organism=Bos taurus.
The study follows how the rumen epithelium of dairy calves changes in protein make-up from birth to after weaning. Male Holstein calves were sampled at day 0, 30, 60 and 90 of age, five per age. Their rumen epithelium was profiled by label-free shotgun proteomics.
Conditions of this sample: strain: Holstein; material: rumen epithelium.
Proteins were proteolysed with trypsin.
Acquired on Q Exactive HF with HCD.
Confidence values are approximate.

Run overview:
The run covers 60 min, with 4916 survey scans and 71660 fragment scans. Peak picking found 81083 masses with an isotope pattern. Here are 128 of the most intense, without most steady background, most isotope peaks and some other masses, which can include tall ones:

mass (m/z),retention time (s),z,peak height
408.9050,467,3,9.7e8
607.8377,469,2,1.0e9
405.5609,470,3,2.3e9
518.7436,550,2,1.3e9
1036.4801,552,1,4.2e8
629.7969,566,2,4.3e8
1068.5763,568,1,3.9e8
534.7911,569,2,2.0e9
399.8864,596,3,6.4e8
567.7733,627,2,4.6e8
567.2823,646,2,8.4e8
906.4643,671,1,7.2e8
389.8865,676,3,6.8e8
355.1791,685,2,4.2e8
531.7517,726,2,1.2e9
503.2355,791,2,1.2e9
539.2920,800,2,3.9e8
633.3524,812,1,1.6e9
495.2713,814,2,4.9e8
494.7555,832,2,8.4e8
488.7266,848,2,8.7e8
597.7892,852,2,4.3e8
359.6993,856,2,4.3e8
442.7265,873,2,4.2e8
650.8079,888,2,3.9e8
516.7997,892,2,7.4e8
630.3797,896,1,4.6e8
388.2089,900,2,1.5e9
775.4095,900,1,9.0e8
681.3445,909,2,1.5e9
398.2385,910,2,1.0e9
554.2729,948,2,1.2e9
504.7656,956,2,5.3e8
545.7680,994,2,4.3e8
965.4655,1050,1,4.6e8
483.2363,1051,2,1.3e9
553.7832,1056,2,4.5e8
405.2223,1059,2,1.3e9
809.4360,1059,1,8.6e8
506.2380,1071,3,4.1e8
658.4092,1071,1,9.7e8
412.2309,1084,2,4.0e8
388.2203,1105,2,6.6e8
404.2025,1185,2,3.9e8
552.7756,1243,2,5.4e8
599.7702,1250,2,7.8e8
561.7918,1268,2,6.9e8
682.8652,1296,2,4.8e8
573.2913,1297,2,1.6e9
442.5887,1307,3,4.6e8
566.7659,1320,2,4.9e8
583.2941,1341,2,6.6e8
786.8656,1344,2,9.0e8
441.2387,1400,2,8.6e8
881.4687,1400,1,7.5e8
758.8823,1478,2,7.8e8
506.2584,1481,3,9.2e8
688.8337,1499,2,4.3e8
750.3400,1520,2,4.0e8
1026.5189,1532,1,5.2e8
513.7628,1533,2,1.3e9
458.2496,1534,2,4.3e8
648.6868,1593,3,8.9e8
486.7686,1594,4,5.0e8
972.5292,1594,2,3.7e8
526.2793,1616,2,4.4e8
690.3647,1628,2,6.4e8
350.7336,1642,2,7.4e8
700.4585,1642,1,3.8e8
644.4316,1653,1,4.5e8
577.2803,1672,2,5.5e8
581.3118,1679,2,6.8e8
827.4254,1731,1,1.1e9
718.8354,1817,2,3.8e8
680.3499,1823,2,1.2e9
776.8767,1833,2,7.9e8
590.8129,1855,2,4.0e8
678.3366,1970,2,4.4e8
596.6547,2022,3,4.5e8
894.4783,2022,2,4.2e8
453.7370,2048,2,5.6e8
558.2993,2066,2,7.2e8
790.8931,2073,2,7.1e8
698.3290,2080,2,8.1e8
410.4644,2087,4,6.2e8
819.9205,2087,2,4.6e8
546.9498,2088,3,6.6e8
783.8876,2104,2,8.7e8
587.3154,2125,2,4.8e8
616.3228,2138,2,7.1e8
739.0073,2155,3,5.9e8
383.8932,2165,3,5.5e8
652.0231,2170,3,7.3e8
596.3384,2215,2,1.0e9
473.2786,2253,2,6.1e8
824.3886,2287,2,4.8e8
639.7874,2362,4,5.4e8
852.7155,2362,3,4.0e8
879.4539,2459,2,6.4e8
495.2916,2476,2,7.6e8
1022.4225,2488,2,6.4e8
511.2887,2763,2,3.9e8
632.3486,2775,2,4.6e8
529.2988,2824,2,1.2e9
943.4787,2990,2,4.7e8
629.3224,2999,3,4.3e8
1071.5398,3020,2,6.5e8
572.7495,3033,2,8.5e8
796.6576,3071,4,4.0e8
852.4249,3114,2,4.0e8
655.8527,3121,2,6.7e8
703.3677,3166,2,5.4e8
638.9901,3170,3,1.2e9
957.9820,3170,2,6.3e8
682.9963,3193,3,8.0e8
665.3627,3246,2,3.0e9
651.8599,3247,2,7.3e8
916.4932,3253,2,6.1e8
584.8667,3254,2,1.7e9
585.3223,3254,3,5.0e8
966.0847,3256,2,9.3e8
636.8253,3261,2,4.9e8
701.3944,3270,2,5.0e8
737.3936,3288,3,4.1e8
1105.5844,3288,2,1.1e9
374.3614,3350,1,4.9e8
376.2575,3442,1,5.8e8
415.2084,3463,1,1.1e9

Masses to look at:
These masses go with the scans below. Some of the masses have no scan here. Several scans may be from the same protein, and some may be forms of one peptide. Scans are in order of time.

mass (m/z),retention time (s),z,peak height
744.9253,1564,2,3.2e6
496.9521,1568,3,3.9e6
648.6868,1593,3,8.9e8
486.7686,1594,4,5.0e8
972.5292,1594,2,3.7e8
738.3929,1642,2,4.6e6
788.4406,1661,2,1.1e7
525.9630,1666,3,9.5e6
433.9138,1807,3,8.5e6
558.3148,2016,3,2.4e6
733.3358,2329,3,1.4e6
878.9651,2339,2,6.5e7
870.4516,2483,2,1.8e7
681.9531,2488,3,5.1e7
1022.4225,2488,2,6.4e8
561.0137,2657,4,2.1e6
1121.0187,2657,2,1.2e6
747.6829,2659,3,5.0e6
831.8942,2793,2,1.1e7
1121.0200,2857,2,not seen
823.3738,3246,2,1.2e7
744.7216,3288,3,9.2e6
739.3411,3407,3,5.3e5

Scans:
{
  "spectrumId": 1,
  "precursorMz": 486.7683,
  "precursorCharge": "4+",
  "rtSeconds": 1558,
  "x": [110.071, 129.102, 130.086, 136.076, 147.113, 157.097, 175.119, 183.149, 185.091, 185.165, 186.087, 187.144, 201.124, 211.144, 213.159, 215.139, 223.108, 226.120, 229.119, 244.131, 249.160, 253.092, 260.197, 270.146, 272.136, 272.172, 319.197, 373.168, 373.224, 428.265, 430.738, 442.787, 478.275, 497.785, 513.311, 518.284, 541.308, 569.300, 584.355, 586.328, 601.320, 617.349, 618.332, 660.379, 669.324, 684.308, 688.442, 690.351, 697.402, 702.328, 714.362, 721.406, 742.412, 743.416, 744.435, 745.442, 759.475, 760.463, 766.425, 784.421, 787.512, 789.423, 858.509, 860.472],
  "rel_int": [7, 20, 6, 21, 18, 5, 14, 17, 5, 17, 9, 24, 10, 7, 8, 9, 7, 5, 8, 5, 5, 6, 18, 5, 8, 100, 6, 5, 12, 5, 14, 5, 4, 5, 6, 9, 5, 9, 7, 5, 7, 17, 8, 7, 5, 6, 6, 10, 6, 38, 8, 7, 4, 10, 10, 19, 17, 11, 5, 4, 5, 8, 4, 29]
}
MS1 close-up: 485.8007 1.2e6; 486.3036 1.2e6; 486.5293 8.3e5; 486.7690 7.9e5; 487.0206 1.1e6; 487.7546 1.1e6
Identified fragments: 147.113 -> y1, 319.197 -> y3, 601.320 -> y6, 272.136 -> b2, 569.300 -> b5, 697.402 -> b6, 497.785 -> b9++, 129.102 -> y1-H2O, 130.086 -> y1-NH3, 201.124 -> y2-NH3, 541.308 -> a5, 136.076 -> Y immonium
Proposed sequence: RDPSLKPLSVSYNPATAK (90%)
Source protein: Carbonic anhydrase 1 (CA1, Q1LZA1)

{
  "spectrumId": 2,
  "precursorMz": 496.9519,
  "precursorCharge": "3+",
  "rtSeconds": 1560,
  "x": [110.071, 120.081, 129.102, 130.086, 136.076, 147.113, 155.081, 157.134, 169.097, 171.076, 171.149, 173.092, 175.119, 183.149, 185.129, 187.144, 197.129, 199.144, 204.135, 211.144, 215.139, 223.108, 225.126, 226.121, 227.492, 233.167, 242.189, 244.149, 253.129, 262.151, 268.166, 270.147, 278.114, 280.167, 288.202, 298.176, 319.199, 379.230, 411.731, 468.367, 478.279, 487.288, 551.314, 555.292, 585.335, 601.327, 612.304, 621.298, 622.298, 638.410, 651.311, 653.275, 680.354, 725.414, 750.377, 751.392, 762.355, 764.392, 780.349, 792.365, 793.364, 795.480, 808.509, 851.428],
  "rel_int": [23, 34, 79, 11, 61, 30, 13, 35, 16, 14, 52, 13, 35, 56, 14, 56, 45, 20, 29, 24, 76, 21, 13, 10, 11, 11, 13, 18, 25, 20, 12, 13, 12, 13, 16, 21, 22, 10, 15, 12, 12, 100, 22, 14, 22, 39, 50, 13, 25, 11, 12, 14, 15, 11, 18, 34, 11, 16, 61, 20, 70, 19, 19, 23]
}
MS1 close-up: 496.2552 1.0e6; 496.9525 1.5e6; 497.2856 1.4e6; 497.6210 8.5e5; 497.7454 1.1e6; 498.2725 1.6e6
Relative to scan 1, the neutral mass is about 455.21 Da lighter. The peaks in common include scan 1's y1, y3 and y6. Moved by the same mass: scan 1's b6 to 242.189 (b2 here).
Identified fragments: 147.113 -> y1, 319.199 -> y3, 487.288 -> y5, 244.149 -> y5++, 601.327 -> y6, 764.392 -> y7, 851.428 -> y8, 242.189 -> b2, 129.102 -> y1-H2O, 130.086 -> y1-NH3, 136.076 -> Y immonium
Proposed sequence: LKPLSVSYNPATAK (99%)
Source protein: Carbonic anhydrase 1 (CA1, Q1LZA1)

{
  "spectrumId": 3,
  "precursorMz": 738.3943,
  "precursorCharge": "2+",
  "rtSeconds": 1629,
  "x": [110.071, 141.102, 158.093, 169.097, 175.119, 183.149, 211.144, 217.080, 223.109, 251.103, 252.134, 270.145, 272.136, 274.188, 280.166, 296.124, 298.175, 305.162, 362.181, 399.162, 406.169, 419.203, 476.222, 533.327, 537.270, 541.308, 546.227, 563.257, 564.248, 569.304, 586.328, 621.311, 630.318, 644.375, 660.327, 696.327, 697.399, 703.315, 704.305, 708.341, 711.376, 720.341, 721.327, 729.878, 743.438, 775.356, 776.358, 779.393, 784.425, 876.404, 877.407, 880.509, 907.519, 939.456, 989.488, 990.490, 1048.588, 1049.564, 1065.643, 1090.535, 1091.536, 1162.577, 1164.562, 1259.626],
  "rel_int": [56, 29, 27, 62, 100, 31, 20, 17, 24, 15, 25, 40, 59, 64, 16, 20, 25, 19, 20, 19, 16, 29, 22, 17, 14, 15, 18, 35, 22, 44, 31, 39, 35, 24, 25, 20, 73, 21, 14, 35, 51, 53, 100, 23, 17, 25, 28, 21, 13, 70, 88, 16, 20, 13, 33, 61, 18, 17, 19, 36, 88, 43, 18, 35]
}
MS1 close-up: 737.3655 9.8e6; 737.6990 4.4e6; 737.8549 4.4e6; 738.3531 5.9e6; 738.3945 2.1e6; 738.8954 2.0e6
Compared with scan 1, this peptide measures about 468.27 Da lighter. Recurring here: scan 1's b2, b5 and b6.
Identified fragments: 296.124 -> y2, 779.393 -> y7, 272.136 -> b2, 569.304 -> b5, 697.399 -> b6, 541.308 -> a5, 729.878 -> precursor-NH3++
Proposed sequence: RDPSLKPLSVSYN (75%); alternatively something else (25%)
Source protein: Carbonic anhydrase 1 (CA1, Q1LZA1), if the peptide is right

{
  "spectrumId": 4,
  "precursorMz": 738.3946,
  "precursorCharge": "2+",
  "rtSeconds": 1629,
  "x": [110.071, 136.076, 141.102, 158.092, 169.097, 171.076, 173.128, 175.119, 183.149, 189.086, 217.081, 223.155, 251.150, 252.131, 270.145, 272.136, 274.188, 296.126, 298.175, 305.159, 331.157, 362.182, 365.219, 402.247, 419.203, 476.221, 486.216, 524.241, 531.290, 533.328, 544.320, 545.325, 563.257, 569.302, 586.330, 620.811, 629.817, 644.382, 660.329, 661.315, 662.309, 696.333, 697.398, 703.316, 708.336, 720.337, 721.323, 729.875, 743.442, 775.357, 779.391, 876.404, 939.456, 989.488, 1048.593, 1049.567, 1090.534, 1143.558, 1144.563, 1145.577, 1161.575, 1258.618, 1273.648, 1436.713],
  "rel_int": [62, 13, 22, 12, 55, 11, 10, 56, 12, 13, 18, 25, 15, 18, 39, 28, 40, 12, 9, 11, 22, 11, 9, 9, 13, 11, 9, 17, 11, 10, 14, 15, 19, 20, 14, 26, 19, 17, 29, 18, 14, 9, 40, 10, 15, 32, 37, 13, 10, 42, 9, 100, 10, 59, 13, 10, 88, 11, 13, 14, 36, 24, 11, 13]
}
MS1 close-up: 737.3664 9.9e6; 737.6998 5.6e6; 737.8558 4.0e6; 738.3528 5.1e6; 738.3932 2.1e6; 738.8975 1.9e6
Relative to scan 1, this peptide measures about 468.27 Da lighter. Shared peaks include that scan's b2, b5 and b6.
Identified fragments: 296.126 -> y2, 779.391 -> y7, 272.136 -> b2, 569.302 -> b5, 697.398 -> b6, 729.875 -> precursor-NH3++, 136.076 -> Y immonium
Proposed sequence: RDPSLKPLSVSYN (55%); alternatively something else (45%)
Source protein: Carbonic anhydrase 1 (CA1, Q1LZA1), if the peptide is right

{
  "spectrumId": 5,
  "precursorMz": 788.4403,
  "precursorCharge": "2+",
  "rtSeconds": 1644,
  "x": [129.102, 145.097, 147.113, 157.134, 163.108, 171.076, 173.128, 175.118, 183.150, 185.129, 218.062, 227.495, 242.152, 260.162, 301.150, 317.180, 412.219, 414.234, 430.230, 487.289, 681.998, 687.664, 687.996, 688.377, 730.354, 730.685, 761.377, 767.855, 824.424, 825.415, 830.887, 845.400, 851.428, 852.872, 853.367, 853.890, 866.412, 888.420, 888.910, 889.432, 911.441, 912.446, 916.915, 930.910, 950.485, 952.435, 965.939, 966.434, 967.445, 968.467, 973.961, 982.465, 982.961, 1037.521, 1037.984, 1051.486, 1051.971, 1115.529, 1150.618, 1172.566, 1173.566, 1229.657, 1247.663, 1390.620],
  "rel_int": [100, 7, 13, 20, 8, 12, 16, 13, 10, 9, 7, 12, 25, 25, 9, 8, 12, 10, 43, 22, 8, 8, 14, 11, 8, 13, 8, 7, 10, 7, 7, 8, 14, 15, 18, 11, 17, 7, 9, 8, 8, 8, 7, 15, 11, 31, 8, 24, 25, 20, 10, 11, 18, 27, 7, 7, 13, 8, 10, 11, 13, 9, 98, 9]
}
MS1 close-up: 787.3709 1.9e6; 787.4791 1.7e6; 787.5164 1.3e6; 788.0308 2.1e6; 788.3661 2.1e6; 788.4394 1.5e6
Against scan 2, this peptide measures about 87.03 Da heavier. The peaks in common include scan 2's y1, y5 and y8.
Identified fragments: 147.113 -> y1, 487.289 -> y5, 851.428 -> y8, 950.485 -> y9, 1037.521 -> y10, 1150.618 -> y11, 1247.663 -> y12, 688.377 -> y13++, 129.102 -> y1-H2O, 1229.657 -> y12-H2O, 173.128 -> a2
Proposed sequence: SLKPLSVSYNPATAK (99%)
Source protein: Carbonic anhydrase 1 (CA1, Q1LZA1)

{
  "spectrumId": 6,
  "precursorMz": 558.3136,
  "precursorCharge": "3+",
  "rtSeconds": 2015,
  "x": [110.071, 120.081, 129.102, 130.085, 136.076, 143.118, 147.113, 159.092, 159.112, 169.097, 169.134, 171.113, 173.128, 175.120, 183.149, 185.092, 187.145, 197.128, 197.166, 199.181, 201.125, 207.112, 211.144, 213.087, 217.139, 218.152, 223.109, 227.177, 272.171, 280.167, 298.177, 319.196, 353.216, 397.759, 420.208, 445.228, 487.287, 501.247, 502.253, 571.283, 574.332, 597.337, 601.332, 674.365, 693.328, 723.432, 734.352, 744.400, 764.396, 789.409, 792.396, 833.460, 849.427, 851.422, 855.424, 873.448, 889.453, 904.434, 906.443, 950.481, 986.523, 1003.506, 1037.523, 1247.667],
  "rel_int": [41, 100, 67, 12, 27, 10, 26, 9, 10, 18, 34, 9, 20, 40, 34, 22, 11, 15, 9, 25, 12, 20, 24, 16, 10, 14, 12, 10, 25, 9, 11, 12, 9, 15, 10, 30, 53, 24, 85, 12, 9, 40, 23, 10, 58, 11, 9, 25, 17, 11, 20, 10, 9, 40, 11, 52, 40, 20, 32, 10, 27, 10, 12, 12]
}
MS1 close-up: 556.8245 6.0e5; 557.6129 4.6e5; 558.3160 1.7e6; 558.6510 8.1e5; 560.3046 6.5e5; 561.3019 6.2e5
Against scan 5, this peptide measures about 97.05 Da heavier. The peaks in common include scan 5's y1, y5, y8, y9, y10 and y12.
Identified fragments: 147.113 -> y1, 218.152 -> y2, 319.196 -> y3, 487.287 -> y5, 601.332 -> y6, 764.396 -> y7, 851.422 -> y8, 950.481 -> y9, 1037.523 -> y10, 1247.667 -> y12, 185.092 -> b2, 298.177 -> b3, 723.432 -> b7, 129.102 -> y1-H2O, 130.085 -> y1-NH3, 201.125 -> y2-NH3, 280.167 -> b3-H2O, 353.216 -> b7-H2O++, 136.076 -> Y immonium
Proposed sequence: PSLKPLSVSYNPATAK (99%)
Source protein: Carbonic anhydrase 1 (CA1, Q1LZA1)

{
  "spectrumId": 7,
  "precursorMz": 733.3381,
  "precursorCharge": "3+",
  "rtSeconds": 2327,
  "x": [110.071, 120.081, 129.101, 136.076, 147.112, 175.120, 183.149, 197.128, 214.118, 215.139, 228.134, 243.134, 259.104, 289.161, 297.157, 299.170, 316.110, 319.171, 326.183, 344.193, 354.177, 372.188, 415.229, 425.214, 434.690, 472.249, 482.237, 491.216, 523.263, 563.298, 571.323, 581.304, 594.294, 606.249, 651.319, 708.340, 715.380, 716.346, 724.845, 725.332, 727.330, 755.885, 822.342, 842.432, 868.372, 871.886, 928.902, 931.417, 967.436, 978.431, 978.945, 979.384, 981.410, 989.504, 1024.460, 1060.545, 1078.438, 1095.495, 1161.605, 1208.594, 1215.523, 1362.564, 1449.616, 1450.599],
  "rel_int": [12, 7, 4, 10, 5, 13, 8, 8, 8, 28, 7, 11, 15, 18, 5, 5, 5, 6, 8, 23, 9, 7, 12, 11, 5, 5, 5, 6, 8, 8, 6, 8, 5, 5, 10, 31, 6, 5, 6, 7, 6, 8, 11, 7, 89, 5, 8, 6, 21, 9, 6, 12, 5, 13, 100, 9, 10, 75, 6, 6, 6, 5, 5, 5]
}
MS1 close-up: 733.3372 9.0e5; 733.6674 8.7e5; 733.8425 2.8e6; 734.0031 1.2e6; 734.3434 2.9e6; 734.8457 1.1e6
Identified fragments: 175.120 -> y1, 289.161 -> y2, 491.216 -> y4, 606.249 -> y5, 979.384 -> y8, 1078.438 -> y9, 1215.523 -> y10, 1362.564 -> y11, 1449.616 -> y12, 822.342 -> y14++, 871.886 -> y15++, 928.902 -> y16++, 978.431 -> y17++, 243.134 -> b2, 215.139 -> a2, 727.330 -> precursor-H2O+++, 110.071 -> H immonium, 120.081 -> F immonium
Proposed sequence: EIVNVGHSFHVN[-17.0265]FEDSDNR (70%); alternatively something else (30%)
Source protein: Carbonic anhydrase 1 (CA1, Q1LZA1), if the peptide is right

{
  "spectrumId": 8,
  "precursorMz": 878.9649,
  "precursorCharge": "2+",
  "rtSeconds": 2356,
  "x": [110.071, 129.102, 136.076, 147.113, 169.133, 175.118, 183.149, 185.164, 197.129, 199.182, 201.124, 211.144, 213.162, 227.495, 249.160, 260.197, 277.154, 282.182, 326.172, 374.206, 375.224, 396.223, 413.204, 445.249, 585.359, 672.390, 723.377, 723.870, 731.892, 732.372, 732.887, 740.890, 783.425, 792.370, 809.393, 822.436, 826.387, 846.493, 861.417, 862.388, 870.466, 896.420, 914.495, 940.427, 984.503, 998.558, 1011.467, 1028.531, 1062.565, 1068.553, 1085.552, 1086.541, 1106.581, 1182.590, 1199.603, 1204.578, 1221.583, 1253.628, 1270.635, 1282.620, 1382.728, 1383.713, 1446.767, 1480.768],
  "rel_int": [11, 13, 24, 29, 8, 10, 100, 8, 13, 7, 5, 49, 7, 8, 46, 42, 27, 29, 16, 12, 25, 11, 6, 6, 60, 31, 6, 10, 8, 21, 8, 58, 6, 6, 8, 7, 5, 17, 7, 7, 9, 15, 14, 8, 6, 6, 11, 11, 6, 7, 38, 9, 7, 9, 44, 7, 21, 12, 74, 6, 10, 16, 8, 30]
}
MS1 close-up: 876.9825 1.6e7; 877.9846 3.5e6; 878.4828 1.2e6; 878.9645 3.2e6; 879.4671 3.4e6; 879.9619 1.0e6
Identified fragments: 147.113 -> y1, 260.197 -> y2, 375.224 -> y3, 585.359 -> y5, 672.390 -> y6, 914.495 -> y8, 1028.531 -> y9, 1199.603 -> y11, 1270.635 -> y12, 1383.713 -> y13, 1480.768 -> y14, 740.890 -> y14++, 277.154 -> b2, 374.206 -> b3, 1085.552 -> b10, 129.102 -> y1-H2O, 783.425 -> y7-NH3, 1182.590 -> y11-NH3, 1253.628 -> y12-NH3, 731.892 -> y14-H2O++, 732.372 -> y14-NH3++, 249.160 -> a2, 183.149 -> int(PI-CO), 211.144 -> int(PI), 282.182 -> int(PIA), 326.172 -> int(PID), 396.223 -> int(PIAN), 413.204 -> int(SPID), 136.076 -> Y immonium
Proposed sequence: LYPIANGNNQSPIDIK (99%)
Source protein: Carbonic anhydrase 1 (CA1, Q1LZA1)

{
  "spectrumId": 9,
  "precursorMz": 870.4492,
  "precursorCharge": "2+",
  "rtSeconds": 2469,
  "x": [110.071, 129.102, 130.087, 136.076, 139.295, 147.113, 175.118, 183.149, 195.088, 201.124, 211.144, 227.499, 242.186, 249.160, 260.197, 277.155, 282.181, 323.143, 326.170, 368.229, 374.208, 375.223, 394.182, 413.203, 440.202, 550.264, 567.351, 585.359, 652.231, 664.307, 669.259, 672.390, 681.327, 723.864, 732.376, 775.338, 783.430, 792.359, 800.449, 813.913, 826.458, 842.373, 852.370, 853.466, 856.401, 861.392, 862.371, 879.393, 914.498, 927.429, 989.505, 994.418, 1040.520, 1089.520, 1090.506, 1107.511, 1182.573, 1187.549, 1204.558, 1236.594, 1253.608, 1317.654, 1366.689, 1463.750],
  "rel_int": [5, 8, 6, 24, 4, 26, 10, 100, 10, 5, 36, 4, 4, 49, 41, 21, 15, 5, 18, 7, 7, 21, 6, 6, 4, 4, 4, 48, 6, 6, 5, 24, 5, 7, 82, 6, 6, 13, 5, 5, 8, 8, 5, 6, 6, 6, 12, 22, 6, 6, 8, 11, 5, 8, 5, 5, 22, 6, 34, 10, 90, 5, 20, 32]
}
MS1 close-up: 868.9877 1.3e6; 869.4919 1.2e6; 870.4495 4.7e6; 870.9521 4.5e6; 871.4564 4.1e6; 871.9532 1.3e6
Identified fragments: 147.113 -> y1, 260.197 -> y2, 375.223 -> y3, 585.359 -> y5, 672.390 -> y6, 800.449 -> y7, 914.498 -> y8, 1182.573 -> y11, 1253.608 -> y12, 1366.689 -> y13, 1463.750 -> y14, 732.376 -> y14++, 813.913 -> y15++, 277.155 -> b2, 374.208 -> b3, 129.102 -> y1-H2O, 130.087 -> y1-NH3, 242.186 -> y2-H2O, 567.351 -> y5-H2O, 783.430 -> y7-NH3, 1236.594 -> y12-NH3, 723.864 -> y14-NH3++, 249.160 -> a2, 183.149 -> int(PI-CO), 211.144 -> int(PI), 282.181 -> int(PIA), 326.170 -> int(PID), 413.203 -> int(SPID), 550.264 -> int(PIANGN[-17.0265]), 136.076 -> Y immonium
Proposed sequence: LYPIANGN[-17.0265]NQSPIDIK (35%); alternatively LYPIAN[-17.0265]GNNQSPIDIK (35%); alternatively something else (30%)
The peaks do not settle the modification site.
Source protein: Carbonic anhydrase 1 (CA1, Q1LZA1), if the peptide is right

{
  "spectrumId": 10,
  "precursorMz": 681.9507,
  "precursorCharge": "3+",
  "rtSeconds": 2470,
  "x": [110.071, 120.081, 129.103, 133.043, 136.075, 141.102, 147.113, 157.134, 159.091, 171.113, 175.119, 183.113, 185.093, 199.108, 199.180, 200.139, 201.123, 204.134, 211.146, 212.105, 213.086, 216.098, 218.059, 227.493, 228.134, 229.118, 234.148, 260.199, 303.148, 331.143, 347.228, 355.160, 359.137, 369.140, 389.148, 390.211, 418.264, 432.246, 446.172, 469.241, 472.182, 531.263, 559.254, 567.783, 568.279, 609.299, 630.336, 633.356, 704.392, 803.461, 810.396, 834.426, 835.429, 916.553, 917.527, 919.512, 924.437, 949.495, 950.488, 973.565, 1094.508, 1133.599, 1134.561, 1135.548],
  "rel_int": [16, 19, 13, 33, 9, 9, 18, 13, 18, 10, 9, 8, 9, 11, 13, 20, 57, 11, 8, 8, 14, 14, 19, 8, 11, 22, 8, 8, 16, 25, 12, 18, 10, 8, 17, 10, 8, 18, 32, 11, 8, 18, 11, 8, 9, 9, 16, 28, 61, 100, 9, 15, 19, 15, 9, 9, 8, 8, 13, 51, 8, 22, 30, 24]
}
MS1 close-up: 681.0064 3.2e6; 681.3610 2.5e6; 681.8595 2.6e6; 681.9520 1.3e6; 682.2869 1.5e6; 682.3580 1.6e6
Identified fragments: 147.113 -> y1, 204.134 -> y2, 390.211 -> y3, 810.396 -> y7, 924.437 -> y8, 129.103 -> y1-H2O, 110.071 -> H immonium, 136.075 -> Y immonium, 159.091 -> W immonium
Proposed sequence: [+42.0106]-ASPDWGYDGENGPEHWGK (90%)
Source protein: Carbonic anhydrase 1 (CA1, Q1LZA1)

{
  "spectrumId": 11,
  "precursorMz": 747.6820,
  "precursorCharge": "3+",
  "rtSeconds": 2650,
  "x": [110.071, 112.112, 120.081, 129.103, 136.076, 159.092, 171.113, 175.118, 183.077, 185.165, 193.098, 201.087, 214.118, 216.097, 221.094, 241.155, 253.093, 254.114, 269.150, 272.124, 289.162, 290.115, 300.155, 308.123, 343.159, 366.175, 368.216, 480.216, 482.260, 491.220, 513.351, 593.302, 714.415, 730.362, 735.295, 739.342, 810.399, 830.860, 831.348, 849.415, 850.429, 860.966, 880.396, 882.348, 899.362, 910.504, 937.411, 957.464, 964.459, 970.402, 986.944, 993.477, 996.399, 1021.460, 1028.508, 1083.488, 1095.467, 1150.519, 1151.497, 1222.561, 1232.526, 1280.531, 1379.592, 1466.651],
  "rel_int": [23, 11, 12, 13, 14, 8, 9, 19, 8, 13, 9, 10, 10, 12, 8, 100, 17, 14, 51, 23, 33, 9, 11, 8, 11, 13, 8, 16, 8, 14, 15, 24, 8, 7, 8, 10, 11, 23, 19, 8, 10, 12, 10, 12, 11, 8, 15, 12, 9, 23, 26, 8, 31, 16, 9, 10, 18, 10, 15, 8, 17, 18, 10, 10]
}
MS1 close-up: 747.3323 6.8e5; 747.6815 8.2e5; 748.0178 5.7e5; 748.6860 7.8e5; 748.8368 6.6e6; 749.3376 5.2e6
Identified fragments: 175.118 -> y1, 289.162 -> y2, 491.220 -> y4, 735.295 -> y6, 882.348 -> y7, 996.399 -> y8, 1095.467 -> y9, 1232.526 -> y10, 1379.592 -> y11, 830.860 -> y14++, 880.396 -> y15++, 937.411 -> y16++, 986.944 -> y17++, 269.150 -> b2, 368.216 -> b3, 482.260 -> b4, 241.155 -> a2, 214.118 -> int(VN), 110.071 -> H immonium, 120.081 -> F immonium
Proposed sequence: [+26.0157]-EIVNVGHSFHVNFEDSDNR (90%)
Source protein: Carbonic anhydrase 1 (CA1, Q1LZA1)

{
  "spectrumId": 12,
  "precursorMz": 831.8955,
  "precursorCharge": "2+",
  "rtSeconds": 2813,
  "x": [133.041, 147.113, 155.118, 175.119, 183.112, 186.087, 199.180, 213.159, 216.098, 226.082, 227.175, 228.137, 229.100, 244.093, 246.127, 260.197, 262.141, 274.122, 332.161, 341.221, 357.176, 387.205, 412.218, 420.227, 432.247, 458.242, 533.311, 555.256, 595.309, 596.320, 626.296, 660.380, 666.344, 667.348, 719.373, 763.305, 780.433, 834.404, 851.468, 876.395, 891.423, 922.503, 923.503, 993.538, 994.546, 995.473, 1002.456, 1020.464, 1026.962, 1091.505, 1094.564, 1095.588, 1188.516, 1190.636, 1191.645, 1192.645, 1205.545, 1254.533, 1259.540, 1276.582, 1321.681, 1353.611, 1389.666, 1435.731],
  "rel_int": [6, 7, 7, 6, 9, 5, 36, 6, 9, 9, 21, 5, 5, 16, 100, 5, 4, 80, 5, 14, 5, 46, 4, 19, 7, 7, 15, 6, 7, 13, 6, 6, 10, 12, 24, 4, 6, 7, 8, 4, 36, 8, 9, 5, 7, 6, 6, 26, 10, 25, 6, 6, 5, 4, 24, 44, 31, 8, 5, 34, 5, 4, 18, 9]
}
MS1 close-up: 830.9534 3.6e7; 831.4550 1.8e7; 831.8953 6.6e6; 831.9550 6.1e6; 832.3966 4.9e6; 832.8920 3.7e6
Identified fragments: 147.113 -> y1, 260.197 -> y2, 420.227 -> y3, 533.311 -> y4, 719.373 -> y6, 834.404 -> y7, 891.423 -> y8, 1020.464 -> y9, 1091.505 -> y10, 1205.545 -> y11, 1276.582 -> y12, 1389.666 -> y13, 274.122 -> b2, 387.205 -> b3, 458.242 -> b4, 1002.456 -> y9-H2O, 1188.516 -> y11-NH3, 555.256 -> b5-NH3, 626.296 -> b6-NH3, 133.041 -> a1, 246.127 -> a2, 186.087 -> int(AN), 199.180 -> int(LL-CO), 227.175 -> int(LL)
Proposed sequence: C[+57.0215]LLANAEGDGELC[+57.0215]IK (99%)
Source protein: a variant or close relative of Carbonic anhydrase 1 (CA1, Q1LZA1)

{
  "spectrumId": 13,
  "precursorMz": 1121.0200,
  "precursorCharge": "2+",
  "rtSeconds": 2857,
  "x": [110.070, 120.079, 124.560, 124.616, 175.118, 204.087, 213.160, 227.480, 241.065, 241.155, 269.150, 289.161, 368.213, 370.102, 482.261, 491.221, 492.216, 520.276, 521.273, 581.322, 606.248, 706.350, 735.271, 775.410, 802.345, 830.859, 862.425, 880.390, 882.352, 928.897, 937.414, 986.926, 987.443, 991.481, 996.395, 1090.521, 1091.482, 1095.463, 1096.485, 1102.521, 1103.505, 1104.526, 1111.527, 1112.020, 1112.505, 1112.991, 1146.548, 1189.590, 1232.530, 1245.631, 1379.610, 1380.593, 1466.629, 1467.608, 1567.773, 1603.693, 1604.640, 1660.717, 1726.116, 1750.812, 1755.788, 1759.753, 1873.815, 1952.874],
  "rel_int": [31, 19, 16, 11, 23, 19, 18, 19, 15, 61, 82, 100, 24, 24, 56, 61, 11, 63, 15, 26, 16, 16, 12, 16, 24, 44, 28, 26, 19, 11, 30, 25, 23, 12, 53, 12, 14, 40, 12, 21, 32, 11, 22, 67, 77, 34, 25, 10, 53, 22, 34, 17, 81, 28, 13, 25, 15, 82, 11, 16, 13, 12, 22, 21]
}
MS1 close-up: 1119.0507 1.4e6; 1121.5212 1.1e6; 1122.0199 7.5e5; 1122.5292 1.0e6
Same neutral mass as scan 11, in a different charge state, but 3 min later. The peaks in common include scan 11's y7, y8, y9, y10, y11, y14++, y15++ and y16++.
Identified fragments: 175.118 -> y1, 289.161 -> y2, 491.221 -> y4, 606.248 -> y5, 882.352 -> y7, 996.395 -> y8, 1095.463 -> y9, 1232.530 -> y10, 1379.610 -> y11, 1466.629 -> y12, 1603.693 -> y13, 802.345 -> y13++, 1660.717 -> y14, 830.859 -> y14++, 1759.753 -> y15, 880.390 -> y15++, 1873.815 -> y16, 937.414 -> y16++, 269.150 -> b2, 368.213 -> b3, 482.261 -> b4, 581.322 -> b5, 775.410 -> b7, 862.425 -> b8, 1146.548 -> b10, 1245.631 -> b11, 1750.812 -> b15, 1952.874 -> b17, 928.897 -> y16-NH3++, 991.481 -> b9-H2O, 241.155 -> a2, 1112.020 -> precursor-H2O++, 1112.505 -> precursor-NH3++, 213.160 -> int(IV), 110.070 -> H immonium, 120.079 -> F immonium
Proposed sequence: [+26.0157]-EIVNVGHSFHVNFEDSDNR (90%)
Source protein: Carbonic anhydrase 1 (CA1, Q1LZA1)

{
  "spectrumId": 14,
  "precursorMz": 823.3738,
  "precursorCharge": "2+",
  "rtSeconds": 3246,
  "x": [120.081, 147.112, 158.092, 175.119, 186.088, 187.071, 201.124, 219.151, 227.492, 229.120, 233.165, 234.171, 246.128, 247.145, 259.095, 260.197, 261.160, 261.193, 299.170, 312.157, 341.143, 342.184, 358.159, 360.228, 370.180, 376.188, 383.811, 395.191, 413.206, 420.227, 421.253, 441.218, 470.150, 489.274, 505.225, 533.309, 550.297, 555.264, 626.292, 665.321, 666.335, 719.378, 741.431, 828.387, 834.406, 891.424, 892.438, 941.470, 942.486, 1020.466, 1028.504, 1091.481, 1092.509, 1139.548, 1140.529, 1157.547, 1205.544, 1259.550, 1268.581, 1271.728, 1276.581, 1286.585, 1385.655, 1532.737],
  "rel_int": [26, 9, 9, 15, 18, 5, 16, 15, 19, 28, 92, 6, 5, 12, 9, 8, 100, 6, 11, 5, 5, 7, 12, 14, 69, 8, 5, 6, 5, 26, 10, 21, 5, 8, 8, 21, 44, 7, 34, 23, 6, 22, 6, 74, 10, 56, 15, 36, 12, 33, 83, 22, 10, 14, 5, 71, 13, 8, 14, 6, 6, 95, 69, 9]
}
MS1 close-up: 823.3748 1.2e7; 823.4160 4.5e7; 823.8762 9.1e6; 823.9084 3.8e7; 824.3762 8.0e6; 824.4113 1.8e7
Identified fragments: 147.112 -> y1, 260.197 -> y2, 420.227 -> y3, 533.309 -> y4, 719.378 -> y6, 834.406 -> y7, 891.424 -> y8, 1020.466 -> y9, 1205.544 -> y11, 1276.581 -> y12, 370.180 -> b3, 441.218 -> b4, 555.264 -> b5, 626.292 -> b6, 1259.550 -> y12-NH3, 342.184 -> a3, 299.170 -> int(LAN)
Proposed sequence: C[+39.9949]LLANAEGDGELC[+57.0215]IK (40%); alternatively something else (60%)
Source protein: a variant or close relative of Carbonic anhydrase 1 (CA1, Q1LZA1), if the peptide is right

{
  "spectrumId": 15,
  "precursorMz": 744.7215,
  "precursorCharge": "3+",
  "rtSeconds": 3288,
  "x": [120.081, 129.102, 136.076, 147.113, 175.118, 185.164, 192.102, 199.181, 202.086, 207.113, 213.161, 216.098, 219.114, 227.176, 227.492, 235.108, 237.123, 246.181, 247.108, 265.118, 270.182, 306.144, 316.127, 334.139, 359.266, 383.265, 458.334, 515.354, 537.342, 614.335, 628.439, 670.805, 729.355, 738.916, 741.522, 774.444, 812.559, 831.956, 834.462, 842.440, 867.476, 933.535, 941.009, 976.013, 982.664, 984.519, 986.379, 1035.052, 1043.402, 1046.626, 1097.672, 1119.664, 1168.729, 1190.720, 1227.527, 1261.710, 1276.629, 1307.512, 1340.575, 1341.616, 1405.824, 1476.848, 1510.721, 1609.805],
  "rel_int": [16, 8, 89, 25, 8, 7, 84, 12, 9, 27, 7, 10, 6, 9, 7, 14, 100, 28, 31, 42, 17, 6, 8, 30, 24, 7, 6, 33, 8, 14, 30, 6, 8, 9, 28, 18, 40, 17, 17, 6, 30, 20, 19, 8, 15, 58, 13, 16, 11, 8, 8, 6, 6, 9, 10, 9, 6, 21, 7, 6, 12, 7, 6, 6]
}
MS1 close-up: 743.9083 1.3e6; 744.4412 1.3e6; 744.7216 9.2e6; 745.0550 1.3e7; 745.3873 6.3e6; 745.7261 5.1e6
Identified fragments: 147.113 -> y1, 246.181 -> y2, 359.266 -> y3, 458.334 -> y4, 515.354 -> y5, 628.439 -> y6, 741.522 -> y7, 812.559 -> y8, 982.664 -> y10, 1119.664 -> y11, 1190.720 -> y12, 1405.824 -> y14, 1476.848 -> y15, 738.916 -> y15++, 774.444 -> y16++, 831.956 -> y17++, 867.476 -> y18++, 941.009 -> y19++, 984.519 -> y20++, 1035.052 -> y21++, 265.118 -> b2, 1307.512 -> b13, 129.102 -> y1-H2O, 976.013 -> y20-NH3++, 247.108 -> b2-H2O, 334.139 -> b3-H2O, 237.123 -> a2, 185.164 -> int(VL-CO), 199.181 -> int(LI-CO), 207.113 -> int(SF-CO), 213.161 -> int(VL), 216.098 -> int(SQ), 219.114 -> int(FA), 227.176 -> int(LI), 235.108 -> int(SF), 270.182 -> int(IGV), 306.144 -> int(SFA), 383.265 -> int(LIGV), 120.081 -> F immonium, 136.076 -> Y immonium
Proposed sequence: YTSFADAASQADGLALIGVLVK with a sodium ion in place of a proton (+21.982 Da); the site is not settled (90%)
Source protein: a variant or close relative of Carbonic anhydrase 1 (CA1, Q1LZA1)

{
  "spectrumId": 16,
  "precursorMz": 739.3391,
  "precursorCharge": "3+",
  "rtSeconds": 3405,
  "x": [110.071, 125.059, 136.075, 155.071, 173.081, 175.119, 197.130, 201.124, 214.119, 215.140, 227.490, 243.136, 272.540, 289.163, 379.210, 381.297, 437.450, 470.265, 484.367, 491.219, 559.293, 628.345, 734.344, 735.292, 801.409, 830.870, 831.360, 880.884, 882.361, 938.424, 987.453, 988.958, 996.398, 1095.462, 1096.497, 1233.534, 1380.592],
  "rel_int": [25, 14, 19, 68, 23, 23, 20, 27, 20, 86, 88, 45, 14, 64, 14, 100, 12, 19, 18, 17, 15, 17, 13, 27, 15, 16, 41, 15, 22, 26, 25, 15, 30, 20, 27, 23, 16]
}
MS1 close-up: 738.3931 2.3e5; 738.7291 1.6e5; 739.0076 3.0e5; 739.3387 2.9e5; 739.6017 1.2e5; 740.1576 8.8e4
Identified fragments: -
Proposed sequence: not identified

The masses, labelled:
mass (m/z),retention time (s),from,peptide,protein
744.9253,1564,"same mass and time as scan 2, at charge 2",LKPLSVSYNPATAK,CA1
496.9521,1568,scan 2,LKPLSVSYNPATAK,CA1
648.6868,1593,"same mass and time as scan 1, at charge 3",RDPSLKPLSVSYNPATAK,CA1
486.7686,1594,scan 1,RDPSLKPLSVSYNPATAK,CA1
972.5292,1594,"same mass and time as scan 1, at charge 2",RDPSLKPLSVSYNPATAK,CA1
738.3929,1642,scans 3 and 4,RDPSLKPLSVSYN (uncertain),"CA1, if the peptide is right"
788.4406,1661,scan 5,SLKPLSVSYNPATAK,CA1
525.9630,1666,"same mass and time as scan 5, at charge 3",SLKPLSVSYNPATAK,CA1
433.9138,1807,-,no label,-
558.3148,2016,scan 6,PSLKPLSVSYNPATAK,CA1
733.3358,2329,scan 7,EIVNVGHSFHVN[-17.0265]FEDSDNR (uncertain),"CA1, if the peptide is right"
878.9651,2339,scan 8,LYPIANGNNQSPIDIK,CA1
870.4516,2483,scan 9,LYPIANGN[-17.0265]NQSPIDIK (only a guess),"CA1, if the peptide is right"
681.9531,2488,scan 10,[+42.0106]-ASPDWGYDGENGPEHWGK,CA1
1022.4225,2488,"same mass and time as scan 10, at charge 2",[+42.0106]-ASPDWGYDGENGPEHWGK,CA1
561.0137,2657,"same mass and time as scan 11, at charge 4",[+26.0157]-EIVNVGHSFHVNFEDSDNR,CA1
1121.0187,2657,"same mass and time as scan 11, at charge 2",[+26.0157]-EIVNVGHSFHVNFEDSDNR,CA1
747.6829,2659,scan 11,[+26.0157]-EIVNVGHSFHVNFEDSDNR,CA1
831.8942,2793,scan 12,C[+57.0215]LLANAEGDGELC[+57.0215]IK,a variant or close relative of CA1
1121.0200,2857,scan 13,[+26.0157]-EIVNVGHSFHVNFEDSDNR,CA1
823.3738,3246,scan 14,C[+39.9949]LLANAEGDGELC[+57.0215]IK (only a guess),"a variant or close relative of CA1, if the peptide is right"
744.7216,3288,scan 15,YTSFADAASQADGLALIGVLVK + a sodium ion in place of a proton (+21.982 Da) (site open),a variant or close relative of CA1
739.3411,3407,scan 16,no label,-

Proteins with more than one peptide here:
- Scans 1, 2, 5, 6, 8, 10, 11, 12, 13 and 15: 9 peptides of Carbonic anhydrase 1 (CA1, Q1LZA1) or of its close relatives. Scans 3, 4, 7, 9 and 14 may belong here too.